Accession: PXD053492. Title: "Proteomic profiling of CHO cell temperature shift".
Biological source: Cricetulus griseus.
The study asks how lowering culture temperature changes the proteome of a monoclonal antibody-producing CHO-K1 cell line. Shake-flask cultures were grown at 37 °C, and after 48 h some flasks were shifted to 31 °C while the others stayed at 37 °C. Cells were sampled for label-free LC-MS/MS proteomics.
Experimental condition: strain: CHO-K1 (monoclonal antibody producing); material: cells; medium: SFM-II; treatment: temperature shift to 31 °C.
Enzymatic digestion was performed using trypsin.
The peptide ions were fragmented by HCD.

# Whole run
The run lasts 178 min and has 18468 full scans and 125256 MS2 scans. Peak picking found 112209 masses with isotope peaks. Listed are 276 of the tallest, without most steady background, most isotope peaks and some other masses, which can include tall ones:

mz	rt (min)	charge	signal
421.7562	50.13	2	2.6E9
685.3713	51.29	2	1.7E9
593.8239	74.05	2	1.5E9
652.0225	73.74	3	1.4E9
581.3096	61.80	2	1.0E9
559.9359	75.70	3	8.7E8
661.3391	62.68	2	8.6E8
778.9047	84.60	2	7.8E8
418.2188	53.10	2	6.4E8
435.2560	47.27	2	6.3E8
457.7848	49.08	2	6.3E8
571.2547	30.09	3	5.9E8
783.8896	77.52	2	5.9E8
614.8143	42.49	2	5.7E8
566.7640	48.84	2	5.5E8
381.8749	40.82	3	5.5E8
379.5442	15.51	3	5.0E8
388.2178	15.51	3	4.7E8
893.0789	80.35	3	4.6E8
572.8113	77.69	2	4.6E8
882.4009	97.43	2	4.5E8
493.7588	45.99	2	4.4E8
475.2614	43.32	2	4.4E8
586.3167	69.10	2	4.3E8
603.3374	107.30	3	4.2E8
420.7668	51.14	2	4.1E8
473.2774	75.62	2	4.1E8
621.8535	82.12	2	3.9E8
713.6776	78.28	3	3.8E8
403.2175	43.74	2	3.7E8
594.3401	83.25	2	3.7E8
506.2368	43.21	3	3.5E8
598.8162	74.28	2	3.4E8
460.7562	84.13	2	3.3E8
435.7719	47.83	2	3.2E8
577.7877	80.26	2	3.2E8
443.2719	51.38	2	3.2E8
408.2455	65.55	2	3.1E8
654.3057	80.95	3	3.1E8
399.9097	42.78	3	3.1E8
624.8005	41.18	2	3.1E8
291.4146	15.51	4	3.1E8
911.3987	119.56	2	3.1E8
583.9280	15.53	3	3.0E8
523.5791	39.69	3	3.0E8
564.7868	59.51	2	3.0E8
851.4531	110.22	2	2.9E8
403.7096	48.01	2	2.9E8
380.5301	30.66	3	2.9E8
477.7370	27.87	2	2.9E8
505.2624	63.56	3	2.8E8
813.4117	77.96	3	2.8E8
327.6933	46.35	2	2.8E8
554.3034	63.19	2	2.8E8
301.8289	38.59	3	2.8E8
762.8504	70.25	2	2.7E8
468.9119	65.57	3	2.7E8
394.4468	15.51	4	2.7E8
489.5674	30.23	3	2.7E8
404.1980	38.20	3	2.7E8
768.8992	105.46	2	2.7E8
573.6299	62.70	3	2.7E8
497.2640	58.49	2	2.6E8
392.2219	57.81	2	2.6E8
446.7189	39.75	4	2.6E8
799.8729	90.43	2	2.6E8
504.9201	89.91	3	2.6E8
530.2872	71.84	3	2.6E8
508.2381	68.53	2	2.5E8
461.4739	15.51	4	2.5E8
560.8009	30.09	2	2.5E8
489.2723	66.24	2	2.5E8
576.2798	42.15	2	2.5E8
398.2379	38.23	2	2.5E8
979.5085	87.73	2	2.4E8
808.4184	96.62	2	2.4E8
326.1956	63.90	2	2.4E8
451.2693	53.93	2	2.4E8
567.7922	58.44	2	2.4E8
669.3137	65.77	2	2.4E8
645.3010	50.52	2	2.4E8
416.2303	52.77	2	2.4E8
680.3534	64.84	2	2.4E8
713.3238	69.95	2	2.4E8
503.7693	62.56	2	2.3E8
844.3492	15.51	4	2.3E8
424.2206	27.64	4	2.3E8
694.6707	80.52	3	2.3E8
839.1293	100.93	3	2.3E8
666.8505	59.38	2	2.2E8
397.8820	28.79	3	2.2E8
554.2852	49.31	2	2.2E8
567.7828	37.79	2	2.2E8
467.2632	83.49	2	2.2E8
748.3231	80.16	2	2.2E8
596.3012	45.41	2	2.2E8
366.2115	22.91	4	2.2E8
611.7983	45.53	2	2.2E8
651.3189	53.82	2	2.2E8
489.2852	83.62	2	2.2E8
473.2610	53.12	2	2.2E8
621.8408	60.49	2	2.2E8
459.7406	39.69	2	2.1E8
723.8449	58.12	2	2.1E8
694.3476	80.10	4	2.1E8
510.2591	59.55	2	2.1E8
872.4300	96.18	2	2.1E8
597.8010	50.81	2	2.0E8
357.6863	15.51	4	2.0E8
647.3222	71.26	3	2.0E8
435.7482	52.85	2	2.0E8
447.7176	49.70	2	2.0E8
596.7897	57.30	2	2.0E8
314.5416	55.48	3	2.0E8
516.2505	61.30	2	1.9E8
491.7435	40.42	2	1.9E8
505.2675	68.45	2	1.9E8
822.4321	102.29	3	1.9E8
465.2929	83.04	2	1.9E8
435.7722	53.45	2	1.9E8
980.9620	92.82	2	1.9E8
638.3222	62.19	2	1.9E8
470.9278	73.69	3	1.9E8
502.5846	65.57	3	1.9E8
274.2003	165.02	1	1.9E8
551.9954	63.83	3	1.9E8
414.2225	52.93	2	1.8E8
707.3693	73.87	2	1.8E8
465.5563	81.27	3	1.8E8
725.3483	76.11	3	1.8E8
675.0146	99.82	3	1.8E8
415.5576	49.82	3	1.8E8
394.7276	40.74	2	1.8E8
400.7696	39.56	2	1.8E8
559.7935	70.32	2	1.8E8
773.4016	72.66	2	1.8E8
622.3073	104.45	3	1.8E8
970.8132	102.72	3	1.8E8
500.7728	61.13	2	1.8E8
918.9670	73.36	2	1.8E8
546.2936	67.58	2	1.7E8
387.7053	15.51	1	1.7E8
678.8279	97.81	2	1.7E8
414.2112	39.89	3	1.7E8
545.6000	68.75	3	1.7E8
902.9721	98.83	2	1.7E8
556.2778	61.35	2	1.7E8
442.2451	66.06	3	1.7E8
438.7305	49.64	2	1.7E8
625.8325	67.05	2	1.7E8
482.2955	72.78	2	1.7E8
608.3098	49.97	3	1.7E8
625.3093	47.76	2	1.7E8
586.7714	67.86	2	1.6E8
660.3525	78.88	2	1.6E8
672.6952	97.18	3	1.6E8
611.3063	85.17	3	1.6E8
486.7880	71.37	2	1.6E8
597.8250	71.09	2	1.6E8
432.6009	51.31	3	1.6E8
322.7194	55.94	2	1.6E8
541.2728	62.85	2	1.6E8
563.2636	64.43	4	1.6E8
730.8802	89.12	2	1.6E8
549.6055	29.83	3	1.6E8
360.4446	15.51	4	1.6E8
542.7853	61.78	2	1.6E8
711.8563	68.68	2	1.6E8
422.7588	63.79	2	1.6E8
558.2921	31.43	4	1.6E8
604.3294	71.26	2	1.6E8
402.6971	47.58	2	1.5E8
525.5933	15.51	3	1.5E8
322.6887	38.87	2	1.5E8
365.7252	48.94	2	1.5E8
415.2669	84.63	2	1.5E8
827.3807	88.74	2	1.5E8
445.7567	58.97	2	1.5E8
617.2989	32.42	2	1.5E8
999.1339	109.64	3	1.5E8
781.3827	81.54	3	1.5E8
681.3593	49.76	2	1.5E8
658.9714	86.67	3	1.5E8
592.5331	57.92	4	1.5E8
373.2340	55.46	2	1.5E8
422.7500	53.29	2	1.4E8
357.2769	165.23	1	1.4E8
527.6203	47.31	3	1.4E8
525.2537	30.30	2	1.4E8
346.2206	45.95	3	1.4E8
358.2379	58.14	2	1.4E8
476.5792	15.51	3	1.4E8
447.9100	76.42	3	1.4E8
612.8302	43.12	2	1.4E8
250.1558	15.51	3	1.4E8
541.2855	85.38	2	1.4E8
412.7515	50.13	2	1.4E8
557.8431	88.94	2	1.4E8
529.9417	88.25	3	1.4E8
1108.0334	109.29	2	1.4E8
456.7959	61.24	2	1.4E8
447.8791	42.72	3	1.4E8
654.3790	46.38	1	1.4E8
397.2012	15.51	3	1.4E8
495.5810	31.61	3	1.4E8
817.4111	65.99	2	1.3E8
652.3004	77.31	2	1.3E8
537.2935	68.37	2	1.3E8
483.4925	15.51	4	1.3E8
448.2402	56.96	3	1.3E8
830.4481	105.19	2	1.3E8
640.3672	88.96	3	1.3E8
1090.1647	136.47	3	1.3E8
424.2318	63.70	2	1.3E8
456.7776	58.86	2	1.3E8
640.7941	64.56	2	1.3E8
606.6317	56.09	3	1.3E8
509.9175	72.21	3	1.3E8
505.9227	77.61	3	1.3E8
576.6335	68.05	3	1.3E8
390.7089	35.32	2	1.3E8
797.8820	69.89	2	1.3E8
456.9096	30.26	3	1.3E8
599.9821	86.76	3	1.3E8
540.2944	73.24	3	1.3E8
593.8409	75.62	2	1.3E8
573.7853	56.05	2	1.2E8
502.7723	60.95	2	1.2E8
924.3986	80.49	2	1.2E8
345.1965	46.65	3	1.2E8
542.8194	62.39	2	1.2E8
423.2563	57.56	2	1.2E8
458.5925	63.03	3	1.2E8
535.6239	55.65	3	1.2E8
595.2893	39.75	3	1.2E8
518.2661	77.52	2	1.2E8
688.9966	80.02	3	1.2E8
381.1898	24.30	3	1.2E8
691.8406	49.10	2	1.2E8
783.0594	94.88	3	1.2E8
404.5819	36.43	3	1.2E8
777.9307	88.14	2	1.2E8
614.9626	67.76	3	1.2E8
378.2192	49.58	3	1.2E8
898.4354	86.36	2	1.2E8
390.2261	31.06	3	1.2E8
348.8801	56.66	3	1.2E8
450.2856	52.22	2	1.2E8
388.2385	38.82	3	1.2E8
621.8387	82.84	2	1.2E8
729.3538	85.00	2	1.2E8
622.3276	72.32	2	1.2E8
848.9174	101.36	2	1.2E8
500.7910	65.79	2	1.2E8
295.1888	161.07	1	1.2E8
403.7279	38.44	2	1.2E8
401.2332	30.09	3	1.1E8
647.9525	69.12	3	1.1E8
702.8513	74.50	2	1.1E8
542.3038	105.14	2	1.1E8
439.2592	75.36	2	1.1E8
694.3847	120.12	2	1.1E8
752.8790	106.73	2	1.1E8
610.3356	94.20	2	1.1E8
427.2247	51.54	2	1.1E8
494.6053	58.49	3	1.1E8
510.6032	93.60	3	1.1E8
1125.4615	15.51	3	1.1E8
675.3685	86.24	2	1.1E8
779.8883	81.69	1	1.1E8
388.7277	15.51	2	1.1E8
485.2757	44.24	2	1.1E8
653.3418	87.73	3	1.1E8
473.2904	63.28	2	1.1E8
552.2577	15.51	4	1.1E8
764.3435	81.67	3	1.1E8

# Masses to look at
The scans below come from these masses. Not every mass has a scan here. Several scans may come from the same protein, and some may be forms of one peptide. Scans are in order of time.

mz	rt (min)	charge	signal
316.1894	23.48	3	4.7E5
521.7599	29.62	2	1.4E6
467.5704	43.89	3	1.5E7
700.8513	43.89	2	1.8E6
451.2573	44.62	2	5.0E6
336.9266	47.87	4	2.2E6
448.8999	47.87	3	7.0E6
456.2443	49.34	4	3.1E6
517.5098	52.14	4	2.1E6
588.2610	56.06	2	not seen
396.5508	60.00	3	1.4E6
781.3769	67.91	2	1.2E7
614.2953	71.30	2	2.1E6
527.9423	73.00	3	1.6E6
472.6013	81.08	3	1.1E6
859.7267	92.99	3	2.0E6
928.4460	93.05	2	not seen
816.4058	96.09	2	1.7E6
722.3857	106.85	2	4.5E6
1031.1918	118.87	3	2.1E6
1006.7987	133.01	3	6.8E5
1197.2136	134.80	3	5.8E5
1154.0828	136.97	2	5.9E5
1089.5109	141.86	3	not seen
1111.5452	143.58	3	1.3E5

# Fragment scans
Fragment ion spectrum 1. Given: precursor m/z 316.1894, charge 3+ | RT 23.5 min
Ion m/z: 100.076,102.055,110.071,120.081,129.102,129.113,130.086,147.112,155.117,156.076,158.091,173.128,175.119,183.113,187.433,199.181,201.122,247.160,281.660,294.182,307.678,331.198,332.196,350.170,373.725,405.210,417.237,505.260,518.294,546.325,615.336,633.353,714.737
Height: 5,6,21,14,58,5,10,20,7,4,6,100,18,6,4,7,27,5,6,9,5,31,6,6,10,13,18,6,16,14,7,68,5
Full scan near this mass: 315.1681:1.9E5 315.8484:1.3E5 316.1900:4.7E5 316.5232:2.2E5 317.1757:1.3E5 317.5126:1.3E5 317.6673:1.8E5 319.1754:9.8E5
Best match: LSLSSKPSK
Certainty: high, 99%
Annotation: 129.10: y1-H2O+, 130.09: y1-NH3+, 147.11: y1+, 173.13: a2+, 183.11: b2-H2O+, 201.12: b2+, 331.20: y3+, 373.73: y7++, 417.24: y8++, 546.33: y5+, 615.34: y6-H2O+, 633.35: y6+

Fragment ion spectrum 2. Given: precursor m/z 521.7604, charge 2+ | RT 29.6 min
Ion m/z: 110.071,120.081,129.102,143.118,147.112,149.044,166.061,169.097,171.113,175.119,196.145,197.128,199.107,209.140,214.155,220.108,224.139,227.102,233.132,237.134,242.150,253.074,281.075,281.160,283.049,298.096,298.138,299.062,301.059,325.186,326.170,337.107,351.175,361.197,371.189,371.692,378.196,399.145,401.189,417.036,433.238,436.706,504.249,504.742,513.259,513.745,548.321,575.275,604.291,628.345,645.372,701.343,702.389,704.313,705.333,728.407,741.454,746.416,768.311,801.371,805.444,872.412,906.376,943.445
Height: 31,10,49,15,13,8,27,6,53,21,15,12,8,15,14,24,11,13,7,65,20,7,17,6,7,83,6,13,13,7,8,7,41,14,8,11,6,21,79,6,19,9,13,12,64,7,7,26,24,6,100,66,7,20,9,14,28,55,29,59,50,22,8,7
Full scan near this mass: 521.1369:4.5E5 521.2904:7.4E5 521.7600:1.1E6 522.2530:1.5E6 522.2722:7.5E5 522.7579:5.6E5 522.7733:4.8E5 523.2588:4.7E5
Best match: VAAPEAAEER
Certainty: high, 99%
Annotation: 143.12: a2+, 171.11: b2+, 175.12: y1+, 214.16: a3+, 224.14: b3-H2O+, 242.15: b3+, 298.14: internal APE, 401.19: y7++, 436.71: y8++, 575.28: y5+, 704.31: y6+, 801.37: y7+, 872.41: y8+, 943.45: y9+

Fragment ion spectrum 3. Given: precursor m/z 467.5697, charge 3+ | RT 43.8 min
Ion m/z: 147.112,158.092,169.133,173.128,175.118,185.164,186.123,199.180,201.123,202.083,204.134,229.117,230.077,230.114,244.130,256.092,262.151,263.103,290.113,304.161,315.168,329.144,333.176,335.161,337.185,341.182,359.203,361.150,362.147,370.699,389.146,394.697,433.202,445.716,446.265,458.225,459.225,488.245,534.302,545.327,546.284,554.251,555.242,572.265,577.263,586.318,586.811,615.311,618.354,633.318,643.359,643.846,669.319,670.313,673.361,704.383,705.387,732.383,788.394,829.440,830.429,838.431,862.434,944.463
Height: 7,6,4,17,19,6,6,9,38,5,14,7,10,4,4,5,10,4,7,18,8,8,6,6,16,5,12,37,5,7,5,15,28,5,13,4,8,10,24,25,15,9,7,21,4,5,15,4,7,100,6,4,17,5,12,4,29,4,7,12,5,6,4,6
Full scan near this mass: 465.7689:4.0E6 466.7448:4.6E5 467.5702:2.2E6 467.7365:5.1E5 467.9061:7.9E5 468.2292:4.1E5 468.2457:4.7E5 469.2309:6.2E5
Best match: NDVKDPVSIEER
Certainty: high, 99%
Annotation: 158.09: y1-NH3+, 175.12: y1+, 202.08: a2+, 230.08: b2+, 304.16: y2+, 329.14: b3+, 335.16: b6++, 341.18: internal KDP, 433.20: y3+, 458.23: internal DVKD, 546.28: y4+, 554.25: b5-H2O+, 555.24: b5-NH3+, 572.27: b5+, 586.32: y10++, 615.31: y5-H2O+, 633.32: y5+, 669.32: b6+, 732.38: y6+, 829.44: y7+, 944.46: y8+

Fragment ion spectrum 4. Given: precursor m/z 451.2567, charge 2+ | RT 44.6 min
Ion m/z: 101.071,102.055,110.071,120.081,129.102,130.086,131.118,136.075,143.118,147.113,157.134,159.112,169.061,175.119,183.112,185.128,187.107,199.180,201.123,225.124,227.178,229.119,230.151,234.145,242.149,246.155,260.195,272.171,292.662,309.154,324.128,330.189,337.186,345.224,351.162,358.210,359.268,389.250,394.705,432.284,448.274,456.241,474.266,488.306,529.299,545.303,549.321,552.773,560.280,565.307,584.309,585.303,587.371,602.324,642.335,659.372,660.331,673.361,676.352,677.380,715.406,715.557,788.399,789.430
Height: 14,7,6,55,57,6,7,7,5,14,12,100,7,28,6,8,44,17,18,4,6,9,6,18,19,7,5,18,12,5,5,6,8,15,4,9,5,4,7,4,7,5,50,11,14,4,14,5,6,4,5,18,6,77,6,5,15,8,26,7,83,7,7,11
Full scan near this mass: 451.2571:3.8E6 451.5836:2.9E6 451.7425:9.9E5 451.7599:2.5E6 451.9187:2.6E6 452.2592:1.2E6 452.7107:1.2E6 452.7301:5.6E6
Best match: SVIQEVAR
Certainty: high, 99%
Annotation: 101.07: Imm-Q, 102.06: Imm-E, 159.11: a2+, 175.12: y1+, 187.11: b2+, 201.12: internal EV-CO, 229.12: internal EV, 242.15: internal IQ, 246.16: y2+, 292.66: y5-H2O++, 345.22: y3+, 358.21: y6++, 474.27: y4+, 584.31: y5-H2O+, 585.30: y5-NH3+, 602.32: y5+, 715.41: y6+

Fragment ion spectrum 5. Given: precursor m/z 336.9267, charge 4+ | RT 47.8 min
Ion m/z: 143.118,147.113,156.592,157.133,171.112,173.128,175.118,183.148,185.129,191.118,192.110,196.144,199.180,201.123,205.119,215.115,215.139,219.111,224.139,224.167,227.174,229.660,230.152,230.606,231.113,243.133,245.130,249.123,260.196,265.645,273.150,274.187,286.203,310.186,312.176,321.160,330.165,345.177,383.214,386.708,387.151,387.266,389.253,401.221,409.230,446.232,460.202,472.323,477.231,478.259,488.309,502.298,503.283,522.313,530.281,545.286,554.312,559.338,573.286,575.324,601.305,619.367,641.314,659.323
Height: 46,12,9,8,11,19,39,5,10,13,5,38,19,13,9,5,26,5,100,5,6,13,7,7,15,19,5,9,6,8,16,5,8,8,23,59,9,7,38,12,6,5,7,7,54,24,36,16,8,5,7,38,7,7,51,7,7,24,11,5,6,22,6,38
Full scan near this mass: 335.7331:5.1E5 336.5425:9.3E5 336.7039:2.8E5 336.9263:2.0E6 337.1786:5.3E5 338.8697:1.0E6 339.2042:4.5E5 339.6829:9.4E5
Best match: TKDDIIEFAHR
Certainty: high, 99%
Annotation: 156.59: y2++, 175.12: y1+, 192.11: y3++, 230.15: b2+, 230.61: b4++, 265.65: y4++, 312.18: y2+, 321.16: y5-H2O++, 330.17: y5++, 345.18: b3+, 383.21: y3+, 386.71: y6++, 460.20: b4+, 503.28: internal IIEF, 530.28: y4+, 573.29: b5+, 641.31: y5-H2O+, 659.32: y5+
Probable co-eluting peptide: IKFPLPHR, charge 3, m/z 336.54; its peaks: 389.25: b3+, 409.23: y3+, 522.31: y4+, 619.37: y5+

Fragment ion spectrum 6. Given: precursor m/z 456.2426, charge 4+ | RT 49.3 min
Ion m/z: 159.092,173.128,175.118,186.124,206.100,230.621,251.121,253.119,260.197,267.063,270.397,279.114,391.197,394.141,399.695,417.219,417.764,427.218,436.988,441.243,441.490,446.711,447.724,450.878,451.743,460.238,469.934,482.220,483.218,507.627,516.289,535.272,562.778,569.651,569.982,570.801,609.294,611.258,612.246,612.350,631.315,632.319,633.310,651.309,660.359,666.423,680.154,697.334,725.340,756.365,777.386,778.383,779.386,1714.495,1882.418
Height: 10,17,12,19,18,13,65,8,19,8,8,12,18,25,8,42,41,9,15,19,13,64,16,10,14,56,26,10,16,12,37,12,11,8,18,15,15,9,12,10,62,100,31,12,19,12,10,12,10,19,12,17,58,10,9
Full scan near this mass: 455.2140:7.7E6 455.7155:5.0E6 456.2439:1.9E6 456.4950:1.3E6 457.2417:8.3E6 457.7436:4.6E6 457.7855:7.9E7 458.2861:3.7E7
Best match: no reliable match
Seems to contain ions of: MFDVGGQR, charge 2, m/z 455.21; its peaks: 175.12: y1+, 279.11: b2+, 394.14: b3+, 417.22: y4+, 516.29: y5+, 631.32: y6+, 778.38: y7+

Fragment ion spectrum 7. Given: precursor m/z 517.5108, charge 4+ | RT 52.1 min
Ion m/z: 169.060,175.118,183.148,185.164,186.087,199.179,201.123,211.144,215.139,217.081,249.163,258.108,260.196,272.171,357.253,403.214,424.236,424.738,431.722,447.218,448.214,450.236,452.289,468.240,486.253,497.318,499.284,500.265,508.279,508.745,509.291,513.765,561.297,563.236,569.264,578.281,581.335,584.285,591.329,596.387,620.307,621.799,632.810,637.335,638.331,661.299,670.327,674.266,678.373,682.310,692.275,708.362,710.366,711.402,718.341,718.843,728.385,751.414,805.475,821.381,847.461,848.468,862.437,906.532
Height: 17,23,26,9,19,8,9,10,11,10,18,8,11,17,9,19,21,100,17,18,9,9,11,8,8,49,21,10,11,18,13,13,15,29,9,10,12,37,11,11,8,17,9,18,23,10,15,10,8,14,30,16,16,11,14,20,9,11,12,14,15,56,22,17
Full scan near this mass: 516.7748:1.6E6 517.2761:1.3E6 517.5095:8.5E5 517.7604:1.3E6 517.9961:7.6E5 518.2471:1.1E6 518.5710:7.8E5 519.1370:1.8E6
Best match: EVKIEEPSEEDADVPKPR
Certainty: high, 99%
Annotation: 175.12: y1+, 201.12: a2+, 249.16: y4++, 272.17: y2+, 447.22: y12+++, 452.29: b4-H2O+, 497.32: y4+, 513.77: y9++, 578.28: y10++, 581.34: b5-H2O+, 596.39: y5+, 621.80: y11++, 670.33: y12++, 710.37: b6-H2O+, 728.39: b6+

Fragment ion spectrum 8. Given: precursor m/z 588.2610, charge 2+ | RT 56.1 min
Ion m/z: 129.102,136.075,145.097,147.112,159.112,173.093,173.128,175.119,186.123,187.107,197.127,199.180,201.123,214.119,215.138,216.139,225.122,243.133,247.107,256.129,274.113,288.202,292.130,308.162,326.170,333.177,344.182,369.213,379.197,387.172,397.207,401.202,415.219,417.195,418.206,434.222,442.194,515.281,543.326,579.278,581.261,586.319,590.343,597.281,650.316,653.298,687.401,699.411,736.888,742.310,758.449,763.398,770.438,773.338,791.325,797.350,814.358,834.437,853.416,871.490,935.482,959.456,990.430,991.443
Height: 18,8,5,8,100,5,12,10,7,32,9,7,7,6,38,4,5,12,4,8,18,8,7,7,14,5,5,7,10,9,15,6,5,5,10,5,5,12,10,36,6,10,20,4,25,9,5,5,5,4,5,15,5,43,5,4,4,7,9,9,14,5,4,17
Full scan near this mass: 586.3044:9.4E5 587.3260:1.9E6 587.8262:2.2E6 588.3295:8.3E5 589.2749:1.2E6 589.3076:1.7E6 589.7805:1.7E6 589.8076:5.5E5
Best match: (-17.03)-QLTESSEQDR
Certainty: fairly high, 90%
Annotation: 175.12: y1+, 197.13: a2+, 225.12: b2+, 308.16: b3-H2O+, 326.17: b3+, 418.21: y3+

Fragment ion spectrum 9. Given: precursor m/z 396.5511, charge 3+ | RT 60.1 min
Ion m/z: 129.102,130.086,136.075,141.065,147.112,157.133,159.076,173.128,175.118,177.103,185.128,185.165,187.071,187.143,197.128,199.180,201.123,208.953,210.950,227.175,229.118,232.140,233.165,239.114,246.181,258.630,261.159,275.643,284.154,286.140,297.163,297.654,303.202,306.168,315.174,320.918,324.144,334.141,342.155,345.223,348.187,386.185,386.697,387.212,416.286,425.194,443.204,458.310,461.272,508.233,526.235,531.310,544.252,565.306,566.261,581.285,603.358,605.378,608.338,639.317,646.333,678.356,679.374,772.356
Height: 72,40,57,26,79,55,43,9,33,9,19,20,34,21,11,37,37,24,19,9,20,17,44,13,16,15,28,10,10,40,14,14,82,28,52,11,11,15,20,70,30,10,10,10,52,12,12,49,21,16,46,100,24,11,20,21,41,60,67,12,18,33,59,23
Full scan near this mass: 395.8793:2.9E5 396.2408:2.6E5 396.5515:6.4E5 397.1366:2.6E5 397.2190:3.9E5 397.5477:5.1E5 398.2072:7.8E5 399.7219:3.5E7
Best match: GFHTTIDIGVK
Certainty: high, 99%
Annotation: 129.10: y1-H2O+, 130.09: y1-NH3+, 147.11: y1+, 177.10: a2+, 246.18: y2+, 286.14: internal DIG, 303.20: y3+, 324.14: b3-H2O+, 342.16: b3+, 386.19: internal FHT, 416.29: y4+, 425.19: b4-H2O+, 443.20: b4+, 526.24: b5-H2O+, 531.31: y5+, 544.25: b5+, 639.32: b6-H2O+, 772.36: b7+

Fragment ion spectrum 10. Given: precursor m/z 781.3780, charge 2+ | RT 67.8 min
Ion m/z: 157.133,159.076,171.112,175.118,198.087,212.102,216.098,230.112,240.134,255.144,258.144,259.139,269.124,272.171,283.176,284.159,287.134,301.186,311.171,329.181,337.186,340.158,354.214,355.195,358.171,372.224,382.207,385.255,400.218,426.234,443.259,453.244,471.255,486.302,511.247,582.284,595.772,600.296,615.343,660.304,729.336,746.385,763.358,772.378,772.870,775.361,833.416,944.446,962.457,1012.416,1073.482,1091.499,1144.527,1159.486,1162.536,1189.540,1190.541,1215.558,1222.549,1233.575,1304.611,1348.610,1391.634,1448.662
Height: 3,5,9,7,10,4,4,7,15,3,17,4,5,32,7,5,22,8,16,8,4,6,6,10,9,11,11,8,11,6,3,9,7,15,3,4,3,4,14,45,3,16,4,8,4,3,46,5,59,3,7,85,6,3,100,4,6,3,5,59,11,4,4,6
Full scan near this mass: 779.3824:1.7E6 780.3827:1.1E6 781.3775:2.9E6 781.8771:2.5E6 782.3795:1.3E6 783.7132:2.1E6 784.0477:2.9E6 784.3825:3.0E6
Best match: LGSAAAEESMETLPR
Certainty: high, 99%
Annotation: 159.08: internal SA, 171.11: b2+, 175.12: y1+, 198.09: internal GSA-H2O, 212.10: internal SAA-H2O, 216.10: internal GSA, 230.11: internal SAA, 240.13: b3-H2O+, 255.14: y2-NH3+, 258.14: b3+, 272.17: y2+, 287.13: internal GSAA, 301.19: a4+, 311.17: b4-H2O+, 329.18: b4+, 372.22: a5+, 382.21: b5-H2O+, 385.26: y3+, 400.22: b5+, 443.26: a6+, 453.24: b6-H2O+, 471.26: b6+, 486.30: y4+, 582.28: b7-H2O+, 600.30: b7+, 615.34: y5+, 729.34: b8+, 746.39: y6+, 772.38: prec-H2O++, 772.87: prec-NH3++, 833.42: y7+, 944.45: y8-H2O+, 962.46: y8+, 1073.48: y9-H2O+, 1091.50: y9+, 1144.53: y10-H2O+, 1159.49: b12-H2O+, 1162.54: y10+, 1215.56: y11-H2O+, 1233.58: y11+, 1304.61: y12+, 1391.63: y13+, 1448.66: y14+

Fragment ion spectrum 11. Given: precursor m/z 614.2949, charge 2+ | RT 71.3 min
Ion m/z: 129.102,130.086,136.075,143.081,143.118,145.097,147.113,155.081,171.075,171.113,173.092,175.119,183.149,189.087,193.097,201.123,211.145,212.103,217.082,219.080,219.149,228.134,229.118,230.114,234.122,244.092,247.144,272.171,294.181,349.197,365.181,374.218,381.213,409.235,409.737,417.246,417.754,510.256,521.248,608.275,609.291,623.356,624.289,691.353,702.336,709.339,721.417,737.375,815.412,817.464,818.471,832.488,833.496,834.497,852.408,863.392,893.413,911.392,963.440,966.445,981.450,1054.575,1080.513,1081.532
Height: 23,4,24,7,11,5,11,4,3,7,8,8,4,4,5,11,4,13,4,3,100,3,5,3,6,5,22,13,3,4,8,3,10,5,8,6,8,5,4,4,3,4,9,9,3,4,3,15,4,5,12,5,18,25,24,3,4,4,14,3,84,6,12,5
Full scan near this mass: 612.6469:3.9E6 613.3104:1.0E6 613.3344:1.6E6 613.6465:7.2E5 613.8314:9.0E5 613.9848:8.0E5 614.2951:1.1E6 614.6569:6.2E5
Best match: FVEDLNESFK
Certainty: high, 99%
Annotation: 129.10: y1-H2O+, 130.09: y1-NH3+, 147.11: y1+, 189.09: internal ES-CO, 201.12: internal VE-CO, 217.08: internal ES, 219.15: a2+, 228.13: internal LN, 229.12: internal VE, 244.09: internal NE, 247.14: b2+, 294.18: y2+, 381.21: y3+, 510.26: y4+, 737.38: y6+, 852.41: y7+, 963.44: y8-H2O+, 981.45: y8+, 1080.51: y9+

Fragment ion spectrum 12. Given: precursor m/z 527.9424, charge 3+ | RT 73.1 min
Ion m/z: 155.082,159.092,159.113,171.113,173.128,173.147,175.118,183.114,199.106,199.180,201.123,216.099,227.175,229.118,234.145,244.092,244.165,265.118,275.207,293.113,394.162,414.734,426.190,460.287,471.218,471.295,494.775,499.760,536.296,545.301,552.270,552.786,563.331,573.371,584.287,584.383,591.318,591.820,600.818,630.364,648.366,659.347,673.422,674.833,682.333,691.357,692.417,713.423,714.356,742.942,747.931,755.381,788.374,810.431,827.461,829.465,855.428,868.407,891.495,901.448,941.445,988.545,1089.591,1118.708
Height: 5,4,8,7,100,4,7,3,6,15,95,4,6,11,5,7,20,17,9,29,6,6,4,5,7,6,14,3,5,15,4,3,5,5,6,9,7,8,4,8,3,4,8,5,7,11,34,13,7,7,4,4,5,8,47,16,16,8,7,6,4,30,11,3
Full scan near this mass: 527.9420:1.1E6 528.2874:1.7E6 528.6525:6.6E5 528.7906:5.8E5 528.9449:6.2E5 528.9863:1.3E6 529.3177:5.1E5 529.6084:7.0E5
Best match: SIYETPSMGLLDKK
Certainty: fairly high, 85%
Annotation: 171.11: internal GL, 173.13: a2+, 183.11: b2-H2O+, 199.11: internal TP, 199.18: internal LL-CO, 201.12: b2+, 227.18: internal LL, 229.12: internal LD, 265.12: internal YE-CO, 275.21: y2+, 293.11: internal YE, 394.16: internal YET, 494.78: y9++, 536.30: y10-H2O++, 545.30: y10++, 600.82: y11-H2O++, 673.42: y6+, 691.36: y12++, 891.50: y8+, 988.55: y9+, 1089.59: y10+

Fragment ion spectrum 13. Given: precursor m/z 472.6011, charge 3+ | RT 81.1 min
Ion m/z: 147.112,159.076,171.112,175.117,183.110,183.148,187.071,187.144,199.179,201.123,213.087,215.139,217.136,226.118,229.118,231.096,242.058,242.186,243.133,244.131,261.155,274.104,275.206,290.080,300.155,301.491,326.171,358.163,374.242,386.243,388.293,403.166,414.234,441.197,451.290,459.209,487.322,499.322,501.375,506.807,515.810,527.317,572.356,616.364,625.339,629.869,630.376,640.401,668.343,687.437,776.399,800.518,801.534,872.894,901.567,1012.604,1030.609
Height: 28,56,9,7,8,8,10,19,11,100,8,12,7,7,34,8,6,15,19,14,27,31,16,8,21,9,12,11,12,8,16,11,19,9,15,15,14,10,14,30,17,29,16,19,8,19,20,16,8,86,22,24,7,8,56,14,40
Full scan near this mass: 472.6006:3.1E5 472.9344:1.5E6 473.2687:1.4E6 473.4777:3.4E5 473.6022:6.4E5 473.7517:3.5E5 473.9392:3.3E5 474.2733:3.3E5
Best match: KDGIILC(+57.02)ELINK
Certainty: high, 99%
Annotation: 147.11: y1+, 226.12: b2-H2O+, 244.13: b2+, 261.16: y2+, 374.24: y3+, 414.23: b4+, 487.32: y4+, 499.32: a5+, 527.32: b5+, 616.36: y5+, 640.40: b6+, 776.40: y6+

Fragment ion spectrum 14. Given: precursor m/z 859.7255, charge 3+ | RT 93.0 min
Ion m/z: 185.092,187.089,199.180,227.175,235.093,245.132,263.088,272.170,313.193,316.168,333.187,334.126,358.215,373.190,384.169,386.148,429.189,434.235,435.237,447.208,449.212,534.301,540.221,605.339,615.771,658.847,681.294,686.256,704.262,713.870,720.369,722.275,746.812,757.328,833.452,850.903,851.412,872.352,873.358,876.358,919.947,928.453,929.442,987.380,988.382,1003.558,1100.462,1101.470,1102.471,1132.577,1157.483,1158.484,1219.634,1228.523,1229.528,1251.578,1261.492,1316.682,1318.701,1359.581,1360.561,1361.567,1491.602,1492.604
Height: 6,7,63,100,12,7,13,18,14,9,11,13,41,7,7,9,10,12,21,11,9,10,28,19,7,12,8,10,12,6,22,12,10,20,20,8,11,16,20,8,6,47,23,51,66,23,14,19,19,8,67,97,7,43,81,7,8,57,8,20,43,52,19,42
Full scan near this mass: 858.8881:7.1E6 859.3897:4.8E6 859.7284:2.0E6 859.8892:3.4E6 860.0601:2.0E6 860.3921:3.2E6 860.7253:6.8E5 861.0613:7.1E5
Best match: TTC(+57.02)SSGGAPGPC(+57.02)QPSEGLLDAVYPR
Certainty: fairly high, 90%
Annotation: 185.09: b2-H2O+, 272.17: y2+, 386.15: internal PC(+57.02)Q, 435.24: y3+, 534.30: y4+, 540.22: internal PGPC(+57.02)Q, 605.34: y5+, 658.85: y12++, 704.26: b8-H2O+, 713.87: y13-H2O++, 720.37: y6+, 722.28: b8+, 833.45: y7+, 851.41: y15++, 876.36: b10+, 919.95: y17-NH3++, 928.45: y17++, 1003.56: y9+, 1219.63: y11+, 1261.49: b13+, 1316.68: y12+
Probable co-eluting peptide: LLMMAGIDDC(+57.02)YTSAR, charge 2, m/z 858.89; its peaks: 227.18: b2+, 333.19: y3+, 358.22: b3+, 434.24: y4+, 757.33: y6+, 872.35: y7+, 987.38: y8+, 1100.46: y9+, 1157.48: y10+, 1228.52: y11+

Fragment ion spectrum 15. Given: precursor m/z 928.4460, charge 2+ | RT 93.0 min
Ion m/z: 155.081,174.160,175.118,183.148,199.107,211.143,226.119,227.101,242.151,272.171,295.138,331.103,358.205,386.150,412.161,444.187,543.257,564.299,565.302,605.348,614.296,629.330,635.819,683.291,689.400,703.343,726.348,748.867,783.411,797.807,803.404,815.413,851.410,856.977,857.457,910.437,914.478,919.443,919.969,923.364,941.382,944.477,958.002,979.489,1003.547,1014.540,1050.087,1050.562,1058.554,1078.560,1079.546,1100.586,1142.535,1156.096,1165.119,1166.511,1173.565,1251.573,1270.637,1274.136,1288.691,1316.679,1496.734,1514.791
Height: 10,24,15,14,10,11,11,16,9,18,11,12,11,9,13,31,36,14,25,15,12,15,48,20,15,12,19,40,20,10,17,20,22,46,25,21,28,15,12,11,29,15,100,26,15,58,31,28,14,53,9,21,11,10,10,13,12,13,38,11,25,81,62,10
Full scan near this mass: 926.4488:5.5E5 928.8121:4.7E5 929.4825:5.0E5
Relative to scan 14, the neutral mass is about 721.28 Da lighter. Shared peaks include that scan's y2+, y5+, y9+, y12+ and y15++. Shifted by that mass: that scan's b10+ to 155.08 (b2+ here).
Best match: PGPC(+57.02)QPSEGLLDAVYPR
Certainty: medium, 75%
Annotation: 155.08: b2+, 175.12: y1+, 272.17: y2+, 412.16: b4+, 605.35: y5+, 703.34: y6-NH3+, 851.41: y15++, 919.44: prec-H2O++, 1003.55: y9+, 1251.57: b12+, 1316.68: y12+

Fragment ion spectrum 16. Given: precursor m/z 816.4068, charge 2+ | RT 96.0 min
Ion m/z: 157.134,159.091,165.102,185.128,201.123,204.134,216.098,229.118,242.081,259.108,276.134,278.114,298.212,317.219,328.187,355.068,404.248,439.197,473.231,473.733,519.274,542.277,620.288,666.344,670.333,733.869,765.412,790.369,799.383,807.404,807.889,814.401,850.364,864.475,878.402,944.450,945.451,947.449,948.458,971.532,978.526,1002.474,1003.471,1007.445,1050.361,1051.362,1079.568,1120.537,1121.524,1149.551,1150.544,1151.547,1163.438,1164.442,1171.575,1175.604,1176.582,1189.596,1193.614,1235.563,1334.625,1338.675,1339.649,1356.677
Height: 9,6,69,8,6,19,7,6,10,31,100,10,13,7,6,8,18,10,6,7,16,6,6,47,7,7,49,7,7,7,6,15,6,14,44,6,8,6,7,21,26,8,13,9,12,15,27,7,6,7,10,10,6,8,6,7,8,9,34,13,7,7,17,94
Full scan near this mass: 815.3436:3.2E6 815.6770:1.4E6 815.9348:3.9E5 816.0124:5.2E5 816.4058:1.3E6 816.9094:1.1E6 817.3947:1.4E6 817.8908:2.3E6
Best match: FQYNTNVVFDSLGK
Certainty: high, 99%
Annotation: 201.12: internal SL, 204.13: y2+, 216.10: internal NT, 259.11: b2-NH3+, 276.13: b2+, 278.11: internal YN, 317.22: y3+, 404.25: y4+, 439.20: b3+, 519.27: y5+, 666.34: y6+, 670.33: y12-NH3++, 733.87: y13-H2O++, 765.41: y7+, 807.40: prec-H2O++, 807.89: prec-NH3++, 850.36: b7-NH3+, 864.48: y8+, 948.46: b8-H2O+, 978.53: y9+, 1079.57: y10+, 1175.60: y11-H2O+, 1176.58: y11-NH3+, 1193.61: y11+, 1338.68: y12-H2O+, 1339.65: y12-NH3+, 1356.68: y12+

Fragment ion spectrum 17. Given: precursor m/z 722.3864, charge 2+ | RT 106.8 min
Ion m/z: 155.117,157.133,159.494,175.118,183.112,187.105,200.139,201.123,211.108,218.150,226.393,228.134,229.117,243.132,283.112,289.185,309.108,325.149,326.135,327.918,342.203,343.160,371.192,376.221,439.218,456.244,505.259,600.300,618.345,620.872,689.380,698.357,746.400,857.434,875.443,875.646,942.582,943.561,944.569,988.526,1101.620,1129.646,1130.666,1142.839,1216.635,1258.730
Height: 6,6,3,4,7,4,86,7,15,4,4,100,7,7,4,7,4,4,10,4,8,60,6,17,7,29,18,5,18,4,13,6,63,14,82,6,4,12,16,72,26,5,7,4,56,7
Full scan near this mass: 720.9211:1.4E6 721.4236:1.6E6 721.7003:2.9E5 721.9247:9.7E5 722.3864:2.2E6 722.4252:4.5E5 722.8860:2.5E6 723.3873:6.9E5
Best match: NLDLLEGAIESAAK
Certainty: high, 99%
Annotation: 200.14: a2+, 201.12: y2-NH3+, 211.11: b2-NH3+, 218.15: y2+, 228.13: b2+, 229.12: internal LD, 243.13: internal LE, 289.19: y3+, 325.15: b3-H2O+, 326.14: b3-NH3+, 342.20: internal LDL, 343.16: b3+, 371.19: internal LEGA, 376.22: y4+, 439.22: b4-NH3+, 456.24: b4+, 505.26: y5+, 618.35: y6+, 689.38: y7+, 746.40: y8+, 857.43: y9-H2O+, 875.44: y9+, 988.53: y10+, 1101.62: y11+, 1216.64: y12+

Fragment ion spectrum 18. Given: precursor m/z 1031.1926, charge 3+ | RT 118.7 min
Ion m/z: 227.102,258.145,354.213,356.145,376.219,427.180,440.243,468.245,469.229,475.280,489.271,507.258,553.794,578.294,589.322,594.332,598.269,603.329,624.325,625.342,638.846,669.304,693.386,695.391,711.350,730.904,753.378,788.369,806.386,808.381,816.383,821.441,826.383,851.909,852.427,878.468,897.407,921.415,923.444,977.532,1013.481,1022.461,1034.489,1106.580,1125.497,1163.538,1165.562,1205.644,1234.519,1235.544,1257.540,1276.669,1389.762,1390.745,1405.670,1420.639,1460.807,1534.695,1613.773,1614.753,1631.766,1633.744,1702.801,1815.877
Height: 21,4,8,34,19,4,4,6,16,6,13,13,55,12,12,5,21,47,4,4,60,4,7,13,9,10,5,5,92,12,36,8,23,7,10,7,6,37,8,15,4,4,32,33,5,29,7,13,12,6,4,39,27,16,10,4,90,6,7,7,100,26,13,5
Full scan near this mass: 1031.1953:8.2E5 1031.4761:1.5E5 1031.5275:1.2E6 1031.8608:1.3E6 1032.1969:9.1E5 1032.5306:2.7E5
Best match: KGPAPELQGVEVALAPEELELDPMAMTQK
Certainty: high, 99%
Annotation: 227.10: internal PE, 258.15: y2-NH3+, 354.21: b4+, 356.15: internal PEE, 376.22: y3+, 427.18: internal APEE, 468.25: internal PELQ, 469.23: internal PEEL, 489.27: b10++, 507.26: y4+, 553.79: b11++, 578.29: y5+, 594.33: b12-H2O++, 598.27: internal PEELE, 603.33: b12++, 638.85: b13++, 693.39: b7+, 695.39: b14++, 711.35: internal PEELEL, 730.90: b15++, 788.37: y7-H2O+, 806.39: y7+, 816.38: y14++, 821.44: b8+, 851.91: y15++, 878.47: b9+, 921.42: y8+, 977.53: b10+, 1034.49: y9+, 1106.58: b11+, 1163.54: y10+, 1205.64: b12+, 1276.67: b13+, 1389.76: b14+, 1405.67: y12+, 1460.81: b15+, 1534.70: y13+, 1613.77: y14-H2O+, 1614.75: y14-NH3+, 1631.77: y14+, 1702.80: y15+, 1815.88: y16+

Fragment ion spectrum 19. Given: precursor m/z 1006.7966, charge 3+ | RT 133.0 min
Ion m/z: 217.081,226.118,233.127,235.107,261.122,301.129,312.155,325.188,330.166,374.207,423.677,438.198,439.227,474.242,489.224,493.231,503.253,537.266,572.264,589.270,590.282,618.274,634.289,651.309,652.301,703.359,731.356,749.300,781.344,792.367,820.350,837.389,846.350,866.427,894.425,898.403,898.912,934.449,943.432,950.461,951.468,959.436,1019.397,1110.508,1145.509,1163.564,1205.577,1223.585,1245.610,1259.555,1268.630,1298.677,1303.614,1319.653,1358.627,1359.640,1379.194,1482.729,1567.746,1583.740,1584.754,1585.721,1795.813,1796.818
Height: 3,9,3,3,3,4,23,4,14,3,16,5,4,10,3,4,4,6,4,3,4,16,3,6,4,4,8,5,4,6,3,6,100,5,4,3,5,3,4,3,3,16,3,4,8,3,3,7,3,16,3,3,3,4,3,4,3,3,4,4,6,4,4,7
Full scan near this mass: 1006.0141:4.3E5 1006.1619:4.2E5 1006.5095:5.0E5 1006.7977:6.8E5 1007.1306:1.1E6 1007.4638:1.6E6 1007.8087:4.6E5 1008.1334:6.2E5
Best match: DTIYPYLEDIPDPQVNWIPC(+57.02)DNANR
Certainty: high, 99%
Annotation: 217.08: b2+, 226.12: internal PQ, 233.13: internal YP-CO, 261.12: internal YP, 301.13: internal NW, 312.16: b3-H2O+, 325.19: internal PQV, 330.17: b3+, 374.21: internal IYP, 423.68: y7++, 438.20: internal PDPQ, 439.23: internal PQVN, 474.24: y4+, 493.23: b4+, 503.25: internal PYLE, 537.27: internal PDPQV, 572.26: b5-H2O+, 589.27: y5+, 590.28: b5+, 618.27: internal PYLED, 651.31: internal PDPQVN, 731.36: internal PYLEDI, 749.30: y6+, 792.37: y13++, 846.35: y7+, 866.43: b7+, 898.40: y15++, 898.91: y15++ isotope, 959.44: y8+, 1110.51: b9+, 1145.51: y9+, 1205.58: b10-H2O+, 1223.59: b10+, 1259.56: y10+, 1358.63: y11+, 1359.64: y11+ isotope, 1583.74: y13+, 1584.75: y13+ isotope, 1795.81: y15+, 1796.82: y15+ isotope

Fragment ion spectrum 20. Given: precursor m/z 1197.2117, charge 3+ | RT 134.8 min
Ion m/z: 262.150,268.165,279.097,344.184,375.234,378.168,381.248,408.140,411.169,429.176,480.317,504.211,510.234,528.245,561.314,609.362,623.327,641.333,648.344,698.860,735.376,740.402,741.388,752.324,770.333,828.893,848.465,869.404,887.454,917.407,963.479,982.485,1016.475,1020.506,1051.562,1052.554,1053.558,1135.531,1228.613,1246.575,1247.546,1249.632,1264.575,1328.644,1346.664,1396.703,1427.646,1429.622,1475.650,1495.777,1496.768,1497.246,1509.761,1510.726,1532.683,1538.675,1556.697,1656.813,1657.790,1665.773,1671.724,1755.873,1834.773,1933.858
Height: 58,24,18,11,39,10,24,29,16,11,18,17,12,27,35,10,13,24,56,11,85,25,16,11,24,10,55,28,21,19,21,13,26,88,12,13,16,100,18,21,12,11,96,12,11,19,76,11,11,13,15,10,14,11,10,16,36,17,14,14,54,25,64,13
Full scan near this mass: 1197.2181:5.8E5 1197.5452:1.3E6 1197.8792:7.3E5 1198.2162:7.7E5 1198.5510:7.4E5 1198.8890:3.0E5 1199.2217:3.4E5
Best match: EMPAVLVFKDDTYFVYDEYEDGDLSSWISR
Certainty: high, 99%
Annotation: 262.15: y2+, 268.17: internal PAV, 279.10: internal YD, 375.23: y3+, 378.17: internal VYD, 381.25: internal PAVL, 408.14: internal YDE, 411.17: b4-H2O+, 429.18: b4+, 480.32: internal PAVLV, 510.23: b5-H2O+, 528.25: b5+, 561.31: y4+, 623.33: b6-H2O+, 641.33: b6+, 648.34: y5+, 735.38: y6+, 740.40: b7+, 770.33: y13-NH3++, 828.89: b14++, 848.47: y7+, 887.45: b8+, 963.48: y8+, 1020.51: y9+, 1135.53: y10+, 1228.61: b11-NH3+, 1246.58: y11-H2O+, 1247.55: y11-NH3+, 1264.58: y11+, 1328.64: b12-H2O+, 1346.66: b12+, 1427.65: y12+, 1538.68: y13-H2O+, 1556.70: y13+, 1656.81: b14+, 1671.72: y14+, 1755.87: b15+, 1834.77: y15+, 1933.86: y16+

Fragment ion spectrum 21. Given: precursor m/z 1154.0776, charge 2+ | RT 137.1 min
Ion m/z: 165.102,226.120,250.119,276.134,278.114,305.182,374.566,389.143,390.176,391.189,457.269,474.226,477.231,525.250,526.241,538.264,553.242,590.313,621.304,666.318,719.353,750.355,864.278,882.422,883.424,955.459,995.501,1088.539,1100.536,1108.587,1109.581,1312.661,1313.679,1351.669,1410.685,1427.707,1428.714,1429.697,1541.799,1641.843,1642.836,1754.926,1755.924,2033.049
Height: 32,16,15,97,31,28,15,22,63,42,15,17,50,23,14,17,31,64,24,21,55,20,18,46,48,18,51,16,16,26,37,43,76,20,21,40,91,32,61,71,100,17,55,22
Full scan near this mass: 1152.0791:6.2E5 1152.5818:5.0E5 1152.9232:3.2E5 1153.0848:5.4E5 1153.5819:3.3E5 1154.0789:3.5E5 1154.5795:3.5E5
Best match: FQNYLTLDGFLLYELGDTGK
Certainty: high, 99%
Annotation: 250.12: internal NY-CO, 276.13: b2+, 278.11: internal NY, 305.18: y3+, 390.18: b3+, 477.23: y5+, 553.24: b4+, 590.31: y6+, 666.32: b5+, 719.35: y7+, 750.36: b6-NH3+, 882.42: y8+, 883.42: y8+ isotope, 1108.59: y10+, 1312.66: b11+, 1410.69: y13-NH3+, 1427.71: y13+, 1641.84: y15+, 1642.84: y15+ isotope, 1754.93: y16+

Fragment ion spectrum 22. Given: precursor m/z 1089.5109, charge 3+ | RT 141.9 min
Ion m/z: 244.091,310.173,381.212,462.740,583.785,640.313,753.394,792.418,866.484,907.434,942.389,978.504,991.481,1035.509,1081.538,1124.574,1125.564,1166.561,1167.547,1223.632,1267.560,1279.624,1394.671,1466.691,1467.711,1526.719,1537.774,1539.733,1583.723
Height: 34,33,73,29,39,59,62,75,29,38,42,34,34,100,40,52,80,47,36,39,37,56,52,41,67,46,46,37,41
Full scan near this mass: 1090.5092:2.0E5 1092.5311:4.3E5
Best match: HVVLDEVDQMLDMGFADQVEEILC(+57.02)VAYK
Certainty: high, 99%
Annotation: 244.09: internal DQ, 310.17: y2+, 381.21: y3+, 583.79: b10++, 640.31: y5+, 753.39: y6+, 792.42: b7+, 866.48: y7+, 978.50: y8-NH3+, 1035.51: b9+, 1124.57: y9+, 1166.56: b10+, 1223.63: y10+, 1279.62: b11+, 1394.67: b12+, 1466.69: y12+, 1537.77: y13+

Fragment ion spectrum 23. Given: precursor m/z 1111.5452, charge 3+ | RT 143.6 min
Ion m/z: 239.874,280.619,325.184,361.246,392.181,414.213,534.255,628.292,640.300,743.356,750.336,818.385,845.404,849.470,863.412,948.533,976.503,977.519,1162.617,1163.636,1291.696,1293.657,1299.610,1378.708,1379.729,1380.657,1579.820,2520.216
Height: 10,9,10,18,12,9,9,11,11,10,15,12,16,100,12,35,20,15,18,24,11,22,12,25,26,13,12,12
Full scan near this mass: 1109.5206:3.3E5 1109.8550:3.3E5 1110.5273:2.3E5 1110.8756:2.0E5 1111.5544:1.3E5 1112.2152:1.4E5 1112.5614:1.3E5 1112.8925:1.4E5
Best match: YIDAASELIVYTYFFSASEDVVPEYVTLK
Certainty: fairly high, 90%
Annotation: 361.25: y3+, 392.18: b3+, 534.26: b5+, 750.34: b7+, 845.40: b8-H2O+, 849.47: y7+, 863.41: b8+, 948.53: y8+, 976.50: b9+, 1162.62: y10+, 1291.70: y11+, 1378.71: y12+

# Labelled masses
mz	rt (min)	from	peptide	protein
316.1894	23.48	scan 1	LSLSSKPSK	Rfc1
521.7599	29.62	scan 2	VAAPEAAEER	Eif3b
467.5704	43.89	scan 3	NDVKDPVSIEER	Eif3b
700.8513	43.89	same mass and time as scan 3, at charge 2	NDVKDPVSIEER	Eif3b
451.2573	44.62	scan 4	SVIQEVAR	Tmx3
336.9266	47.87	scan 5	TKDDIIEFAHR	Tmx3
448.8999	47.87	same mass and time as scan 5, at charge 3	TKDDIIEFAHR	Tmx3
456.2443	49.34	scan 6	no label	-
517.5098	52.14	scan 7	EVKIEEPSEEDADVPKPR	Nucleolar RNA helicase 2 (A0A8C2MB35)
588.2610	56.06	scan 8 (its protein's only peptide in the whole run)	(-17.03)-QLTESSEQDR	Pibf1 (rests on one peptide)
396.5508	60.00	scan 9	GFHTTIDIGVK	Cnn3
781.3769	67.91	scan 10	LGSAAAEESMETLPR	Nucleolar RNA helicase 2 (A0A8C2MB35)
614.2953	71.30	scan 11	FVEDLNESFK	Tmx3
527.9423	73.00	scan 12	SIYETPSMGLLDKK	Eif3b
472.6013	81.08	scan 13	KDGIILC(+57.02)ELINK	Cnn3
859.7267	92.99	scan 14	TTC(+57.02)SSGGAPGPC(+57.02)QPSEGLLDAVYPR	Cmtm7
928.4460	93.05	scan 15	PGPC(+57.02)QPSEGLLDAVYPR (uncertain)	Cmtm7, if the peptide is right
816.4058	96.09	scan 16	FQYNTNVVFDSLGK	Vnn1
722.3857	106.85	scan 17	NLDLLEGAIESAAK	Vnn1
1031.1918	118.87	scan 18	KGPAPELQGVEVALAPEELELDPMAMTQK	Sf3b2
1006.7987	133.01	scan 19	DTIYPYLEDIPDPQVNWIPC(+57.02)DNANR	Vnn1
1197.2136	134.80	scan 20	EMPAVLVFKDDTYFVYDEYEDGDLSSWISR	Tmx3
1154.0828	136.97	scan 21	FQNYLTLDGFLLYELGDTGK	Tmx3
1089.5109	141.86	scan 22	HVVLDEVDQMLDMGFADQVEEILC(+57.02)VAYK	Nucleolar RNA helicase 2 (A0A8C2MB35)
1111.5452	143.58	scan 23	YIDAASELIVYTYFFSASEDVVPEYVTLK	Tmx3

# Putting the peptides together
- Scans 2, 3 and 12: 3 peptides of Eukaryotic translation initiation factor 3 subunit B (Eif3b, A0A3L7HQ14). These scans cover residues 7-16, 308-319 and 434-447 of its 801 residues.
- Scans 4, 5, 11, 20, 21 and 23: 6 peptides of Protein disulfide-isomerase TMX3 (Tmx3, A0A8C2MSL5). These scans cover residues 34-43, 125-135, 174-232, 235-254 and 275-282 of its 460 residues.
- Scans 7, 10 and 22: 3 peptides of Nucleolar RNA helicase 2 (LOC100774208, A0A8C2MB35). These scans cover residues 11-25, 109-126 and 330-357 of its 772 residues.
- Scans 9 and 13: 2 peptides of Calponin (Cnn3, A0A3L7IED2). These scans cover residues 53-64 and 133-143 of its 330 residues.
- Scans 16, 17 and 19: 3 peptides of Pantetheinase (Vnn1, G3I740). These scans cover residues 57-70, 91-115 and 159-172 of its 512 residues.